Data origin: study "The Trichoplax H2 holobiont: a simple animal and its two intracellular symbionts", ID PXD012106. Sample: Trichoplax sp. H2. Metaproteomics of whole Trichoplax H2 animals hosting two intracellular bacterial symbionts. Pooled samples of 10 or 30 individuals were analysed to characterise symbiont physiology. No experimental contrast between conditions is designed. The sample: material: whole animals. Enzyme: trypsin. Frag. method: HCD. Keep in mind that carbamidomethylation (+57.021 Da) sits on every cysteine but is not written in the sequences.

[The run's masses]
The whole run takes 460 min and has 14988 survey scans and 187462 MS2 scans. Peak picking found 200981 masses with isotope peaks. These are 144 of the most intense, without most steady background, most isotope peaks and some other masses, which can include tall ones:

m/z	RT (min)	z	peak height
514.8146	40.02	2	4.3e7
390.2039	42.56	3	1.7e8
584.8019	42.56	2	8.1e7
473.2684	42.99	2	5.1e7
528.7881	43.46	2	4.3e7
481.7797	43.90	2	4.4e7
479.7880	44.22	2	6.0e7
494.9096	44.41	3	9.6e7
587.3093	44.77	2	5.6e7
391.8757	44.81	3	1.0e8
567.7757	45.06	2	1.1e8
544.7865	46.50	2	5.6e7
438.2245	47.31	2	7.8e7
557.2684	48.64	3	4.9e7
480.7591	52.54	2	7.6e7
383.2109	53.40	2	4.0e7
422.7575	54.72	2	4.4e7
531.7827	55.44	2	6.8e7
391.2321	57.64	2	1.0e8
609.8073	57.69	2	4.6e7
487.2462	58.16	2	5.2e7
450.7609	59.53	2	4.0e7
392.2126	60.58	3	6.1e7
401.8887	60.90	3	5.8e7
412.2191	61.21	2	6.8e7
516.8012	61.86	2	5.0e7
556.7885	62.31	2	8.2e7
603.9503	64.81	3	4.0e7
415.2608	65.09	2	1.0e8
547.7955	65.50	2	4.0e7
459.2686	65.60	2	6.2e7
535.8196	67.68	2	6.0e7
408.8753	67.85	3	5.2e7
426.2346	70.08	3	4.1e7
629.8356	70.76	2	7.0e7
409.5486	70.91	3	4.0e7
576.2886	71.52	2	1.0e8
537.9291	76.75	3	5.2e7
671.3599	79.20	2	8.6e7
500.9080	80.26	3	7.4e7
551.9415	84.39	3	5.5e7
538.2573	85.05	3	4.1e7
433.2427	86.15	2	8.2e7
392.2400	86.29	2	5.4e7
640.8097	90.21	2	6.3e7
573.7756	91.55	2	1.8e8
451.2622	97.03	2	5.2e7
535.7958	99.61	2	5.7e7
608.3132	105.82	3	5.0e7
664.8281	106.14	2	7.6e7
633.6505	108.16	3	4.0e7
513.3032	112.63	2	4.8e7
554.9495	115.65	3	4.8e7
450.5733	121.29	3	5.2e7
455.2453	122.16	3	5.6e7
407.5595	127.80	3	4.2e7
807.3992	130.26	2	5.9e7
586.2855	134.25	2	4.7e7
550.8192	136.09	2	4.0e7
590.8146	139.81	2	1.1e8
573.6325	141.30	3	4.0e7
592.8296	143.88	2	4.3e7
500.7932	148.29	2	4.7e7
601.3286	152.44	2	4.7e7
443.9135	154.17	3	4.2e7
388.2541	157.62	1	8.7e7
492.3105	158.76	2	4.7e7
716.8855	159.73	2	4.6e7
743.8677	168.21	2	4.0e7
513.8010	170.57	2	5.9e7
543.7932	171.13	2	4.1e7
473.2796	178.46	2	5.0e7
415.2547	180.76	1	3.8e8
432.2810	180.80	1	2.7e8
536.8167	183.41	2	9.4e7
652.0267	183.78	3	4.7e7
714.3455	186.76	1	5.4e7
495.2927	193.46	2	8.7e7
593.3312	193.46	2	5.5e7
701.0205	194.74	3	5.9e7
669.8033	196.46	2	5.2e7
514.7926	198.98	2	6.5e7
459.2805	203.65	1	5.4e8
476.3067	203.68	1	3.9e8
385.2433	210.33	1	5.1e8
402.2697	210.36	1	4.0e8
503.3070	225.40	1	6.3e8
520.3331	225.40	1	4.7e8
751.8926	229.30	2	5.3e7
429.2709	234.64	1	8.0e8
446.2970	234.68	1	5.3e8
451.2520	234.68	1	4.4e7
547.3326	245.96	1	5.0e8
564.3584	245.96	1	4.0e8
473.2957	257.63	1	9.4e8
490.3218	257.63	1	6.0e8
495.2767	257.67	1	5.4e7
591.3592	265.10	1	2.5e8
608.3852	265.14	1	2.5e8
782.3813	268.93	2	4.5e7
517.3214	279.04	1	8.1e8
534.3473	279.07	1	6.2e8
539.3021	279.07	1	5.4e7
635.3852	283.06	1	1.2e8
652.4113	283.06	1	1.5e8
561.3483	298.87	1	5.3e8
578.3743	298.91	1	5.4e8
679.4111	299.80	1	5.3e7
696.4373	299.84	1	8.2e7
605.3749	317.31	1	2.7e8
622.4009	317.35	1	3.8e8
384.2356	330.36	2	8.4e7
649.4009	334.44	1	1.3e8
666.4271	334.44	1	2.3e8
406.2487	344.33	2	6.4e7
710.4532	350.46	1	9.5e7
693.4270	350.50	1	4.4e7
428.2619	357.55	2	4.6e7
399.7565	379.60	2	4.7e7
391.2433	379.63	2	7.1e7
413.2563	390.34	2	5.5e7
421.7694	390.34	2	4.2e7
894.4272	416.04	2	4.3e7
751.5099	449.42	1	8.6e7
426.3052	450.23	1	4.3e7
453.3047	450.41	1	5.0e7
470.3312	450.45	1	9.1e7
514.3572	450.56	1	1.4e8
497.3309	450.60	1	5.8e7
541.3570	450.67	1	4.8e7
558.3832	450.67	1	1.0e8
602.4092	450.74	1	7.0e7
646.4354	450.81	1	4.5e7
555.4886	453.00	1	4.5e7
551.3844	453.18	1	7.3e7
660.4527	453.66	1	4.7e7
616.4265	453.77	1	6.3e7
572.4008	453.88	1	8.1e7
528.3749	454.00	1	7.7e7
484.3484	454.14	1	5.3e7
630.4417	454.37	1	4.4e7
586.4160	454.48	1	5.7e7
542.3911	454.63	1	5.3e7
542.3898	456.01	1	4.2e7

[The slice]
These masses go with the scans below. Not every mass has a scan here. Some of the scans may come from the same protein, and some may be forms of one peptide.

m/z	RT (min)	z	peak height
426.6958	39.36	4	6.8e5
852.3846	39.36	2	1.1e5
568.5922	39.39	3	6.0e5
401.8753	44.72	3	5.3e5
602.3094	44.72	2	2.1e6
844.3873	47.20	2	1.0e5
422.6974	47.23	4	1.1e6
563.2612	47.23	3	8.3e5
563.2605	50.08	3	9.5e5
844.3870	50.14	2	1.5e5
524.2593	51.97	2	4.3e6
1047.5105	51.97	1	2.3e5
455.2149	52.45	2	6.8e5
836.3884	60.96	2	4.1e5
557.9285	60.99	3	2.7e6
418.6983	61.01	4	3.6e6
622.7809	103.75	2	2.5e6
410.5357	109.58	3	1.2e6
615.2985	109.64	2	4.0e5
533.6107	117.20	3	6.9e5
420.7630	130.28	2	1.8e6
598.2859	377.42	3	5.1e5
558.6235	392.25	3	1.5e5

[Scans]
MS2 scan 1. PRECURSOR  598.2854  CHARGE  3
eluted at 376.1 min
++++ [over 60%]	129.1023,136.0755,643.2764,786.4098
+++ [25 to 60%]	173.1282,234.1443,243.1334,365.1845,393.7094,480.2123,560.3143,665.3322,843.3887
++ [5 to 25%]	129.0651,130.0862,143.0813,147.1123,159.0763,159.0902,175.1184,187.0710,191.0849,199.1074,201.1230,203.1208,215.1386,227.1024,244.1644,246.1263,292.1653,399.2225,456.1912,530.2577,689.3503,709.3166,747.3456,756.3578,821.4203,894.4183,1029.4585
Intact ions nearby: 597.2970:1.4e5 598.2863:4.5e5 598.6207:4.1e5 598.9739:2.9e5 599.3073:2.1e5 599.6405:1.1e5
Top hit: YKIEMVGESIYDMSK (prob. 99%)
Ions assigned: 147.1123 [y1]; 234.1443 [y2]; 365.1845 [y3]; 480.2123 [y4]; 643.2764 [y5]; 756.3578 [y6]; 843.3887 [y7]; 1029.4585 [y9]; 292.1653 [b2]; 665.3322 [b5]; 821.4203 [b7]; 129.1023 [y1-18]; 130.0862 [y1-17]; 159.0763 [int(GE-28)]; 173.1282 [int(SI-28)]; 187.0710 [int(GE)]; 201.1230 [int(SI)]; 215.1386 [int(IE-28)]; 243.1334 [int(IE)]; 136.0755 [imm. Y]

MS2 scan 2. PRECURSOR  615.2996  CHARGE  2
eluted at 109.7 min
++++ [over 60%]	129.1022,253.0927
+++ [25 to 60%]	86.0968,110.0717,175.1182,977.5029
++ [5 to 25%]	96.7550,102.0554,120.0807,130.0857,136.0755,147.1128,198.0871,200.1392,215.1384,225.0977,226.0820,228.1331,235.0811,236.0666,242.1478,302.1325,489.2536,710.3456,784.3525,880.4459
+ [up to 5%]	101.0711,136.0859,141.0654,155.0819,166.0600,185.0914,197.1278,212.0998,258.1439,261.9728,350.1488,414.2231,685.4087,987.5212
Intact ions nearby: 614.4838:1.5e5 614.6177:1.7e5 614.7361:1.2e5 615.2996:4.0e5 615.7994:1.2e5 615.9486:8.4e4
Top hit: DHPGLSGLYDR (prob. 90%)
Ions assigned: 175.1182 [y1]; 710.3456 [y6]; 880.4459 [y8]; 977.5029 [y9]; 489.2536 [y9^2]; 253.0927 [b2]; 350.1488 [b3]; 235.0811 [b2-18]; 225.0977 [a2]; 155.0819 [int(PG)]; 258.1439 [int(GLS)]; 86.0968 [imm. L/I]; 110.0717 [imm. H]; 136.0755 [imm. Y]

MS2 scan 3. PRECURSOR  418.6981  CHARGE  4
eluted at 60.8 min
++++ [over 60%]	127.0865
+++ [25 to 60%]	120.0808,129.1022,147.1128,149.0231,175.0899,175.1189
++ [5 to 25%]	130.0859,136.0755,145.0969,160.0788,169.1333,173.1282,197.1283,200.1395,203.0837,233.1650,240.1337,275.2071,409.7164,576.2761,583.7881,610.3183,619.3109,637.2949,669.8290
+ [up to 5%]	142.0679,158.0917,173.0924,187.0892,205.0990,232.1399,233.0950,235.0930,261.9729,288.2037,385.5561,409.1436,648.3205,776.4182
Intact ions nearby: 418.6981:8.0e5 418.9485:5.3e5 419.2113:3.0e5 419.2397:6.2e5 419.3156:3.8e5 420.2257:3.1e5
Top hit: AMMTANFEKDEEKK (prob. 99%)
Ions assigned: 147.1128 [y1]; 275.2071 [y2]; 648.3205 [y5]; 776.4182 [y6]; 583.7881 [y9^2]; 619.3109 [y10^2]; 669.8290 [y11^2]; 203.0837 [b2]; 129.1022 [y1-18]; 130.0859 [y1-17]; 175.0899 [a2]; 120.0808 [imm. F]

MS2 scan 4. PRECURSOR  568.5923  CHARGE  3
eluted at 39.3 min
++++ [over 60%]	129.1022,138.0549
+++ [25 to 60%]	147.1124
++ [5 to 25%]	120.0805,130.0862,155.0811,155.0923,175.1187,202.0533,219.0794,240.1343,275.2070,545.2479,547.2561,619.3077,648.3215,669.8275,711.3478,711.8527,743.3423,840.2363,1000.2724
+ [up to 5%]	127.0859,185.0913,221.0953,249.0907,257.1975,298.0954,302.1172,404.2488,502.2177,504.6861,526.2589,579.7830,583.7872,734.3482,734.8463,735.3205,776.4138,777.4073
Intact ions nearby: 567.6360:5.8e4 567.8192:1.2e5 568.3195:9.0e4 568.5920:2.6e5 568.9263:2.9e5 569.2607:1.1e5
Against scan 3, the neutral mass is about 31.99 Da heavier. Shared peaks include that scan's y1, y2, y5, y6, y9^2, y10^2 and y11^2.
Top hit: AM(ox)M(ox)TANFEKDEEKK (prob. 99%)
Ions assigned: 147.1124 [y1]; 275.2070 [y2]; 404.2488 [y3]; 648.3215 [y5]; 776.4138 [y6]; 583.7872 [y9^2]; 619.3077 [y10^2]; 669.8275 [y11^2]; 743.3423 [y12^2]; 219.0794 [b2]; 129.1022 [y1-18]; 130.0862 [y1-17]; 257.1975 [y2-18]; 711.3478 [y12-64^2]; 734.3482 [y12-18^2]; 155.0811 [b2-64]; 302.1172 [b3-64]; 547.2561 [precursor-64^3]; 120.0805 [imm. F]; 711.8527 [y12-64^2+i]; 734.8463 [y12-18^2+i]

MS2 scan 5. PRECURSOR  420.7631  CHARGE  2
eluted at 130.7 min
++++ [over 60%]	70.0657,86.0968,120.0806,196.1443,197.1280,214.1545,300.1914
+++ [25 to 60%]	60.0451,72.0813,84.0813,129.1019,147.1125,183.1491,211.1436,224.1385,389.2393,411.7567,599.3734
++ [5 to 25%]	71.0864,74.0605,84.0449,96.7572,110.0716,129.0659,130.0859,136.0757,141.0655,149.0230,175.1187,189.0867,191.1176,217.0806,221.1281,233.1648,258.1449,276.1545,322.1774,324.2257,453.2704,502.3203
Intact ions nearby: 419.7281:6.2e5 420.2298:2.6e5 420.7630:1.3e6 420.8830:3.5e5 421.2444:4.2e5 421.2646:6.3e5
Top hit: QLPILEK (prob. 95%)
Ions assigned: 147.1125 [y1]; 276.1545 [y2]; 389.2393 [y3]; 502.3203 [y4]; 599.3734 [y5]; 300.1914 [y5^2]; 129.1019 [y1-18]; 130.0859 [y1-17]; 258.1449 [y2-18]; 224.1385 [b2-18]; 322.1774 [b3-17]; 214.1545 [a2]; 411.7567 [precursor-18^2]; 183.1491 [int(LP-28)]; 211.1436 [int(LP)]; 324.2257 [int(LPI)]; 453.2704 [int(PILE)]; 70.0657 [imm. P]; 84.0449 [imm. E-18]; 84.0813 [imm. K-17]; 86.0968 [imm. L/I]

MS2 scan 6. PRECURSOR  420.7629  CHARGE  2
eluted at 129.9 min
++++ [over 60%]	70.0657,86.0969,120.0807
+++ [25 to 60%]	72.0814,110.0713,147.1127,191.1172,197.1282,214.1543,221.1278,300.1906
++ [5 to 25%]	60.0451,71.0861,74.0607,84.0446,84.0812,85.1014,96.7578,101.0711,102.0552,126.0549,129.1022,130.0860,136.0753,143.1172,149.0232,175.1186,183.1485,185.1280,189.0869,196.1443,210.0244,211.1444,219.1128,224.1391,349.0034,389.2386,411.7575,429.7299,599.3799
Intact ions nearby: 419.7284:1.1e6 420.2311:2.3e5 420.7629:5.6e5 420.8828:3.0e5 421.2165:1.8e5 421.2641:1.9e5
Top hit: unassigned

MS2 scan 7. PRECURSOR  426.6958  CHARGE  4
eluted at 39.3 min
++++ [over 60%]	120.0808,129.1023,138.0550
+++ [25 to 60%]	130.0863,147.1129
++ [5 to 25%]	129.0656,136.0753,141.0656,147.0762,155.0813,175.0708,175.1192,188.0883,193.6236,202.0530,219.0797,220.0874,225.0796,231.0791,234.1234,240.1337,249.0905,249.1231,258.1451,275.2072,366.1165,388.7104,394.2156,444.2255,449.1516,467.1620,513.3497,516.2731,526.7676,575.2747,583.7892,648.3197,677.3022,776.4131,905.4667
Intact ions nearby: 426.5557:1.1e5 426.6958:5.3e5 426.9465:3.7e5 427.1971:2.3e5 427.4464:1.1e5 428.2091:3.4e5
Same neutral mass as scan 4, at another charge and at about the same time. The peaks in common include scan 4's b2, y1, y2, y5, y6 and y9^2.
Top hit: AM(ox)M(ox)TANFEKDEEKK (prob. 99%)
Ions assigned: 147.1129 [y1]; 275.2072 [y2]; 648.3197 [y5]; 776.4131 [y6]; 388.7104 [y6^2]; 905.4667 [y7]; 526.7676 [y8^2]; 583.7892 [y9^2]; 219.0797 [b2]; 366.1165 [b3]; 467.1620 [b4]; 129.1023 [y1-18]; 130.0863 [y1-17]; 193.6236 [y3-18^2]; 516.2731 [y4-17]; 258.1451 [y4-18^2]; 444.2255 [y7-18^2]; 575.2747 [y9-17^2]; 155.0813 [b2-64]; 449.1516 [b4-18]; 231.0791 [int(M(ox)T-18)]; 249.0905 [int(M(ox)T)]; 120.0808 [imm. F]

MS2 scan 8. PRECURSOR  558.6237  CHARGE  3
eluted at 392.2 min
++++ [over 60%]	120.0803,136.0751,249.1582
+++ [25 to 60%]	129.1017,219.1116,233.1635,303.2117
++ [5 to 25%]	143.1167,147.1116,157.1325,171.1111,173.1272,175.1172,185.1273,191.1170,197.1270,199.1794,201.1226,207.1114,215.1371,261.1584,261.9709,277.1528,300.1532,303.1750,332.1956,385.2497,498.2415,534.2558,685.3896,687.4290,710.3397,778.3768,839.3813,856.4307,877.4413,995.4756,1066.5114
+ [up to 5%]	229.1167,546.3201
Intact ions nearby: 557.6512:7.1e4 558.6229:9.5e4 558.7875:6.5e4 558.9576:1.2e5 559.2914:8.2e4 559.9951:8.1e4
Top hit: YLFALAGVEYEDKR (prob. 99%)
Ions assigned: 175.1172 [y1]; 303.2117 [y2]; 710.3397 [y5]; 839.3813 [y6]; 995.4756 [y8]; 498.2415 [y8^2]; 1066.5114 [y9]; 277.1528 [b2]; 249.1582 [a2]; 157.1325 [int(AL-28)]; 185.1273 [int(AL)]; 191.1170 [int(FA-28)]; 201.1226 [int(VE-28)]; 219.1116 [int(FA)]; 229.1167 [int(VE)]; 233.1635 [int(LF-28)]; 261.1584 [int(LF)]; 332.1956 [int(LFA)]; 120.0803 [imm. F]; 136.0751 [imm. Y]

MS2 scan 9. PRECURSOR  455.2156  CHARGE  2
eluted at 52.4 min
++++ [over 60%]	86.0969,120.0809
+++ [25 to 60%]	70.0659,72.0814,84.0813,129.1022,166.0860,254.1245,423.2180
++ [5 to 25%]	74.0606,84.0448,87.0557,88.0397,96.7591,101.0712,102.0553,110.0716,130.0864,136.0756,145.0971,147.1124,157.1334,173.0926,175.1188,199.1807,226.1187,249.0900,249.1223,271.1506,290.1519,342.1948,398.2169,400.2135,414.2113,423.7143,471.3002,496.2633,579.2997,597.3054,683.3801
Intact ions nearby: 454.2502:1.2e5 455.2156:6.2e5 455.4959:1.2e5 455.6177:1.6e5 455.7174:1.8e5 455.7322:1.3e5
Top hit: NRPQTM(ox)F (prob. 99%)
Ions assigned: 166.0860 [y1]; 271.1506 [b2]; 496.2633 [b4]; 597.3054 [b5]; 249.1223 [y2-64]; 254.1245 [b2-17]; 579.2997 [b5-18]; 290.1519 [b5-18^2]; 87.0557 [a1]; 423.2180 [precursor-64^2]; 70.0659 [imm. P]; 74.0606 [imm. T]; 84.0448 [imm. Q-17]; 101.0712 [imm. Q]; 120.0809 [imm. F]

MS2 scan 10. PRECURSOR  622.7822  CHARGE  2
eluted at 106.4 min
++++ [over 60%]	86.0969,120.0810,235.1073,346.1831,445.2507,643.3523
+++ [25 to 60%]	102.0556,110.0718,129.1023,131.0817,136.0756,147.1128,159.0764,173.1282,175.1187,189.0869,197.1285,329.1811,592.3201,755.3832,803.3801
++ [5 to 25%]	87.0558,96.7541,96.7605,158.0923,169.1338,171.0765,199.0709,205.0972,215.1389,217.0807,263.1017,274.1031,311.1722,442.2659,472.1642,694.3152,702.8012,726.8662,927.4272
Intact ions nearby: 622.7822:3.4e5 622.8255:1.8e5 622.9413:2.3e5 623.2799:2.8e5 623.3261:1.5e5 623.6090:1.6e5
Top hit: ESTGDYFVGNR (prob. 99%)
Ions assigned: 175.1187 [y1]; 346.1831 [y3]; 445.2507 [y4]; 592.3201 [y5]; 755.3832 [y6]; 927.4272 [y8]; 217.0807 [b2]; 158.0923 [y1-17]; 199.0709 [b2-18]; 472.1642 [b5-18]; 102.0556 [a1]; 189.0869 [a2]; 131.0817 [int(TG-28)]; 159.0764 [int(TG)]; 274.1031 [int(TGD)]; 87.0558 [imm. N]; 120.0810 [imm. F]; 136.0756 [imm. Y]

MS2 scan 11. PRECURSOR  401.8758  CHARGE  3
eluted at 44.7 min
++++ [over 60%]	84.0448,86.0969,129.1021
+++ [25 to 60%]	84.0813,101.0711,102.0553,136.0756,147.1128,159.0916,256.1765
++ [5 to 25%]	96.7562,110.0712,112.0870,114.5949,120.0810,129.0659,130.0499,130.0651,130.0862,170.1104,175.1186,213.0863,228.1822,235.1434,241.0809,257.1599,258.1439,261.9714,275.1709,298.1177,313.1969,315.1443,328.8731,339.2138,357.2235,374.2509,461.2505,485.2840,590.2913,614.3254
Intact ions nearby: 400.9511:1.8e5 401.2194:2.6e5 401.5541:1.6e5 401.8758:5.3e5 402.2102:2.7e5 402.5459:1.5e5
Top hit: RVTQEEWQK (prob. 99%)
Ions assigned: 147.1128 [y1]; 275.1709 [y2]; 461.2505 [y3]; 590.2913 [y4]; 256.1765 [b2]; 357.2235 [b3]; 485.2840 [b4]; 614.3254 [b5]; 129.1021 [y1-18]; 130.0862 [y1-17]; 257.1599 [y2-18]; 258.1439 [y2-17]; 120.0810 [b2-17^2]; 339.2138 [b3-18]; 170.1104 [b3-18^2]; 228.1822 [a2]; 84.0448 [imm. E-18]; 84.0813 [imm. K-17]; 101.0711 [imm. Q]; 102.0553 [imm. E]; 112.0870 [imm. R-17]; 159.0916 [imm. W]

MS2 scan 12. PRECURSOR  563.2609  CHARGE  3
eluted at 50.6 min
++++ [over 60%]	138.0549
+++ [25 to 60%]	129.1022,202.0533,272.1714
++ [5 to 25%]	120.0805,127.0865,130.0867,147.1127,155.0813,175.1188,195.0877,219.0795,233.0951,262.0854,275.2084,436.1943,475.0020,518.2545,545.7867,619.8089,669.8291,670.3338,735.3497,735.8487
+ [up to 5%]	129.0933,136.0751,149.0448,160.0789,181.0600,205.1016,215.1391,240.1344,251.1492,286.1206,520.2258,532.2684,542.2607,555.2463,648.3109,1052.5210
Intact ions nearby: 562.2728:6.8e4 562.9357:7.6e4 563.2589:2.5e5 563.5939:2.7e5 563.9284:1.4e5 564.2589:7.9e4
Against scan 7, the neutral mass is about 15.99 Da lighter. The peaks in common include scan 7's b2, y1 and y2.
Top hit: AM(ox)MTANFEKDEEKK (prob. 90%)
Ions assigned: 147.1127 [y1]; 275.2084 [y2]; 1052.5210 [y8]; 669.8291 [y11^2]; 735.3497 [y12^2]; 219.0795 [b2]; 129.1022 [y1-18]; 130.0867 [y1-17]; 518.2545 [y8-17^2]; 155.0813 [b2-64]; 286.1206 [b3-64]; 120.0805 [imm. F]; 735.8487 [y12^2+i]

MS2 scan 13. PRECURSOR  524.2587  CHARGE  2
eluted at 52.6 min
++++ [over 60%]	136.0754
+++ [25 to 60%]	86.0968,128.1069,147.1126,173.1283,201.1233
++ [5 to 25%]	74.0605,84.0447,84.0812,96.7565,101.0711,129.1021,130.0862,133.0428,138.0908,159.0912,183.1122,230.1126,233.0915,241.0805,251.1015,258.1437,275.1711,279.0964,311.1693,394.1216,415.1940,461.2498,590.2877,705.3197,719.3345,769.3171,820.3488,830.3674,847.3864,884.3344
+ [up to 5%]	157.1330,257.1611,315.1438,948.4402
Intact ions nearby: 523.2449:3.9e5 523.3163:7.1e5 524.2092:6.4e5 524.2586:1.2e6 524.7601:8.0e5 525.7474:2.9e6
Against scan 11, the neutral mass is about 156.10 Da lighter. The peaks in common include scan 11's y1, y2, y3 and y4. Shifted by that mass: that scan's b3 to 201.1233 (b2 here).
Top hit: VTQEEWQK (prob. 99%)
Ions assigned: 147.1126 [y1]; 275.1711 [y2]; 461.2498 [y3]; 590.2877 [y4]; 719.3345 [y5]; 847.3864 [y6]; 948.4402 [y7]; 201.1233 [b2]; 129.1021 [y1-18]; 130.0862 [y1-17]; 257.1611 [y2-18]; 258.1437 [y2-17]; 830.3674 [y6-17]; 415.1940 [y6-18^2]; 183.1122 [b2-18]; 311.1693 [b3-18]; 173.1283 [a2]; 230.1126 [int(TQ)]; 315.1438 [int(WQ)]; 74.0605 [imm. T]; 84.0447 [imm. E-18]; 84.0812 [imm. K-17]; 101.0711 [imm. Q]; 159.0912 [imm. W]

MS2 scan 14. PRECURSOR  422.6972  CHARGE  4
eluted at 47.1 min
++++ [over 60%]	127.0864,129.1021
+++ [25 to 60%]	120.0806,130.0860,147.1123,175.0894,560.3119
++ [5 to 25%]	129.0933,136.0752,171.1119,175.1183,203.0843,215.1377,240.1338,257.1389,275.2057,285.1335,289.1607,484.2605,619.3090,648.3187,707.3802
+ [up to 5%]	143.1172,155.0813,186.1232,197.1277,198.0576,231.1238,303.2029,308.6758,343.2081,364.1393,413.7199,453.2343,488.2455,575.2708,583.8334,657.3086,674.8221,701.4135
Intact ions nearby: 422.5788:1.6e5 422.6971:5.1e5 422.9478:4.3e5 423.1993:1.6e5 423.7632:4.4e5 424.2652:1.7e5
Compared with scan 7, this peptide measures about 15.99 Da lighter. Shared peaks include scan 7's y1, y2 and y5. Shifted by that mass: that scan's b2 to 203.0843.
Top hit: AMM(ox)TANFEKDEEKK (prob. 85%)
Ions assigned: 147.1123 [y1]; 275.2057 [y2]; 648.3187 [y5]; 453.2343 [y7^2]; 619.3090 [y10^2]; 203.0843 [b2]; 129.1021 [y1-18]; 130.0860 [y1-17]; 575.2708 [y9-17^2]; 175.0894 [a2]; 120.0806 [imm. F]

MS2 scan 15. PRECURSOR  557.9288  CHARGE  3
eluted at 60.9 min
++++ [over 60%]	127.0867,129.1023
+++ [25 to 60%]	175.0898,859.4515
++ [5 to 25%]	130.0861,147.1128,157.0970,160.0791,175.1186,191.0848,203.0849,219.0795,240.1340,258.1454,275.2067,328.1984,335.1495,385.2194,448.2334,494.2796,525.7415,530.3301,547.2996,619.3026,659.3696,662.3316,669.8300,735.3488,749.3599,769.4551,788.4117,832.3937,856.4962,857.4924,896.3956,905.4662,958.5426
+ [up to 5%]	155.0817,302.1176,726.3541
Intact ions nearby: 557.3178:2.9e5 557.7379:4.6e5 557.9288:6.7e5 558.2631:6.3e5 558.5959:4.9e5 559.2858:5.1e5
Same neutral mass as scan 3, in a different charge state and at about the same time. Shared peaks include that scan's b2, y1, y2, y10^2 and y11^2.
Top hit: AMMTANFEKDEEKK (prob. 90%)
Ions assigned: 147.1128 [y1]; 275.2067 [y2]; 905.4662 [y7]; 619.3026 [y10^2]; 669.8300 [y11^2]; 735.3488 [y12^2]; 203.0849 [b2]; 129.1023 [y1-18]; 130.0861 [y1-17]; 258.1454 [y4-18^2]; 726.3541 [y12-18^2]; 175.0898 [a2]
Looks chimeric with: M(ox)AM(ox)SDVLCR/2 at m/z 557.74, with 175.1186 [y1]; 219.0795 [b2]; 335.1495 [y2]; 448.2334 [y3]; 547.2996 [y4]; 662.3316 [y5]; 749.3599 [y6]; 896.3956 [y7]

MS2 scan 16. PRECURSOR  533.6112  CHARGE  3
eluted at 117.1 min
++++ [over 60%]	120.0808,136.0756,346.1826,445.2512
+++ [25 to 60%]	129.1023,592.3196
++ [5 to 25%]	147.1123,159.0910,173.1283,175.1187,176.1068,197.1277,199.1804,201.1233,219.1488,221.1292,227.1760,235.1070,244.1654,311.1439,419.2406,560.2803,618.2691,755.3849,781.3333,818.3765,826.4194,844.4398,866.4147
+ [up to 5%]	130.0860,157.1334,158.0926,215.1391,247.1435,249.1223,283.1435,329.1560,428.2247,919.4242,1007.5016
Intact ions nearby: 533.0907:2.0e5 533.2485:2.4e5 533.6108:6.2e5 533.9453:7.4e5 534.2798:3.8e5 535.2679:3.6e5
Relative to scan 10, this peptide measures about 354.26 Da heavier. Recurring here: scan 10's y1, y3, y4, y5 and y6.
Top hit: ILKESTGDYFVGNR (prob. 90%)
Ions assigned: 175.1187 [y1]; 346.1826 [y3]; 445.2512 [y4]; 592.3196 [y5]; 755.3849 [y6]; 227.1760 [b2]; 844.4398 [b8]; 1007.5016 [b9]; 158.0926 [y1-17]; 329.1560 [y3-17]; 428.2247 [y4-17]; 199.1804 [a2]; 219.1488 [int(FV-28)]; 247.1435 [int(FV)]; 120.0808 [imm. F]; 136.0756 [imm. Y]

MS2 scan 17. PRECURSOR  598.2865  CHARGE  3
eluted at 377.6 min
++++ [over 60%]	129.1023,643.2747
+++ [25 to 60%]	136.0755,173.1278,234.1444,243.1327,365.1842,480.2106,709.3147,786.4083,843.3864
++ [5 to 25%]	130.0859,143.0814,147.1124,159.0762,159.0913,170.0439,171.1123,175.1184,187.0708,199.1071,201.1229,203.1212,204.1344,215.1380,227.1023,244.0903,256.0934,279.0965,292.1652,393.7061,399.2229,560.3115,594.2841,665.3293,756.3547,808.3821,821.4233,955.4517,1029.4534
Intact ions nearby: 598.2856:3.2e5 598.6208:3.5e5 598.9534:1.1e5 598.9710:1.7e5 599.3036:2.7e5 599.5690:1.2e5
The same precursor as scan 1, but 2 min later. The peaks in common include that scan's y1, y2, y3, y4, y5, y6, y7 and y9.
Top hit: YKIEMVGESIYDMSK (prob. 99%)
Ions assigned: 147.1124 [y1]; 234.1444 [y2]; 365.1842 [y3]; 480.2106 [y4]; 643.2747 [y5]; 756.3547 [y6]; 843.3864 [y7]; 1029.4534 [y9]; 292.1652 [b2]; 665.3293 [b5]; 821.4233 [b7]; 129.1023 [y1-18]; 130.0859 [y1-17]; 159.0762 [int(GE-28)]; 173.1278 [int(SI-28)]; 187.0708 [int(GE)]; 201.1229 [int(SI)]; 215.1380 [int(IE-28)]; 243.1327 [int(IE)]; 279.0965 [int(YD)]; 136.0755 [imm. Y]
Looks chimeric with: VAVEIAEQFVDFNEGK/3 at m/z 598.97, with 171.1123 [b2]; 204.1344 [y2]; 399.2229 [b4]; 594.2841 [y5]; 709.3147 [y6]; 808.3821 [y7]; 955.4517 [y8]

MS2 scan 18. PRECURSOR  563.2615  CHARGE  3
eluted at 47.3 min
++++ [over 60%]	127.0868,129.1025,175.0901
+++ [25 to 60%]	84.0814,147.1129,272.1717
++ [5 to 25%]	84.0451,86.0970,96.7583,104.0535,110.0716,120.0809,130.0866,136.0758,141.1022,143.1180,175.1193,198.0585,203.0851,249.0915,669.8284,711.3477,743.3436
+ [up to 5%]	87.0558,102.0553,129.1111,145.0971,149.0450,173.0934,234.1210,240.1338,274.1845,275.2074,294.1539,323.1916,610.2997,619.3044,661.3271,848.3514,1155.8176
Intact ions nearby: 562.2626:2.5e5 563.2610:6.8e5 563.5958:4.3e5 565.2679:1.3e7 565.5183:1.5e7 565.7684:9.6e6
Same precursor as scan 12, but 3 min earlier. A modification may sit on another residue here, which would move the fragments between the two sites. Shared peaks include that scan's y1, y2 and y11^2.
Top hit: AMM(ox)TANFEKDEEKK (prob. 90%)
Ions assigned: 147.1129 [y1]; 275.2074 [y2]; 619.3044 [y10^2]; 669.8284 [y11^2]; 743.3436 [y12^2]; 203.0851 [b2]; 129.1025 [y1-18]; 130.0866 [y1-17]; 610.2997 [y10-18^2]; 711.3477 [y12-64^2]; 175.0901 [a2]; 84.0451 [imm. E-18]; 84.0814 [imm. K-17]; 87.0558 [imm. N]; 102.0553 [imm. E]; 104.0535 [imm. M]; 120.0809 [imm. F]

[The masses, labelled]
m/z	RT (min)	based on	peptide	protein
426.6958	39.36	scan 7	AM(ox)M(ox)TANFEKDEEKK	Uncharacterized protein (B3S2F6)
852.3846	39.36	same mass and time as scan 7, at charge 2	AM(ox)M(ox)TANFEKDEEKK	Uncharacterized protein (B3S2F6)
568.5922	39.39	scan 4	AM(ox)M(ox)TANFEKDEEKK	Uncharacterized protein (B3S2F6)
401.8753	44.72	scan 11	RVTQEEWQK	Uncharacterized protein (B3S2F6)
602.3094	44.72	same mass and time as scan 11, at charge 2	RVTQEEWQK	Uncharacterized protein (B3S2F6)
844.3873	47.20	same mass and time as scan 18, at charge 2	AMM(ox)TANFEKDEEKK	Uncharacterized protein (B3S2F6)
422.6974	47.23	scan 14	AMM(ox)TANFEKDEEKK	Uncharacterized protein (B3S2F6)
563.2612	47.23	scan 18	AMM(ox)TANFEKDEEKK	Uncharacterized protein (B3S2F6)
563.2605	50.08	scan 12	AM(ox)MTANFEKDEEKK	Uncharacterized protein (B3S2F6)
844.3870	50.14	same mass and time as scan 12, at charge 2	AM(ox)MTANFEKDEEKK	Uncharacterized protein (B3S2F6)
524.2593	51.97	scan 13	VTQEEWQK	Uncharacterized protein (B3S2F6)
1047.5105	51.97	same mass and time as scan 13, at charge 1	VTQEEWQK	Uncharacterized protein (B3S2F6)
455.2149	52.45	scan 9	NRPQTM(ox)F	Uncharacterized protein (B3S2F6)
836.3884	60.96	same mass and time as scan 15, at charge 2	AMMTANFEKDEEKK	Uncharacterized protein (B3S2F6)
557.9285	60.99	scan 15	AMMTANFEKDEEKK	Uncharacterized protein (B3S2F6)
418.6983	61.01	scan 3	AMMTANFEKDEEKK	Uncharacterized protein (B3S2F6)
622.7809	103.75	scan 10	ESTGDYFVGNR	Uncharacterized protein (B3S2F6)
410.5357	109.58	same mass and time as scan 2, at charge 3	DHPGLSGLYDR	Uncharacterized protein (B3S2F6)
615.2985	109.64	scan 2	DHPGLSGLYDR	Uncharacterized protein (B3S2F6)
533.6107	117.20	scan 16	ILKESTGDYFVGNR	Uncharacterized protein (B3S2F6)
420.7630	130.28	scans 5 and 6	QLPILEK	Uncharacterized protein (B3S2F6)
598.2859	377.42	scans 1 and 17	YKIEMVGESIYDMSK	Uncharacterized protein (B3S2F6)
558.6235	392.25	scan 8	YLFALAGVEYEDKR	Uncharacterized protein (B3S2F6)

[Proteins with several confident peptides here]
- Scans 1, 2, 3, 4, 5, 7, 8, 9, 10, 11, 12, 13, 14, 15, 16, 17 and 18: 10 peptides of Uncharacterized protein (TRIADDRAFT_64073, B3S2F6, Trichoplax adhaerens). These scans cover residues 20-41, 52-58, 88-116, 138-151, 176-186 and 199-205 of its 205 residues.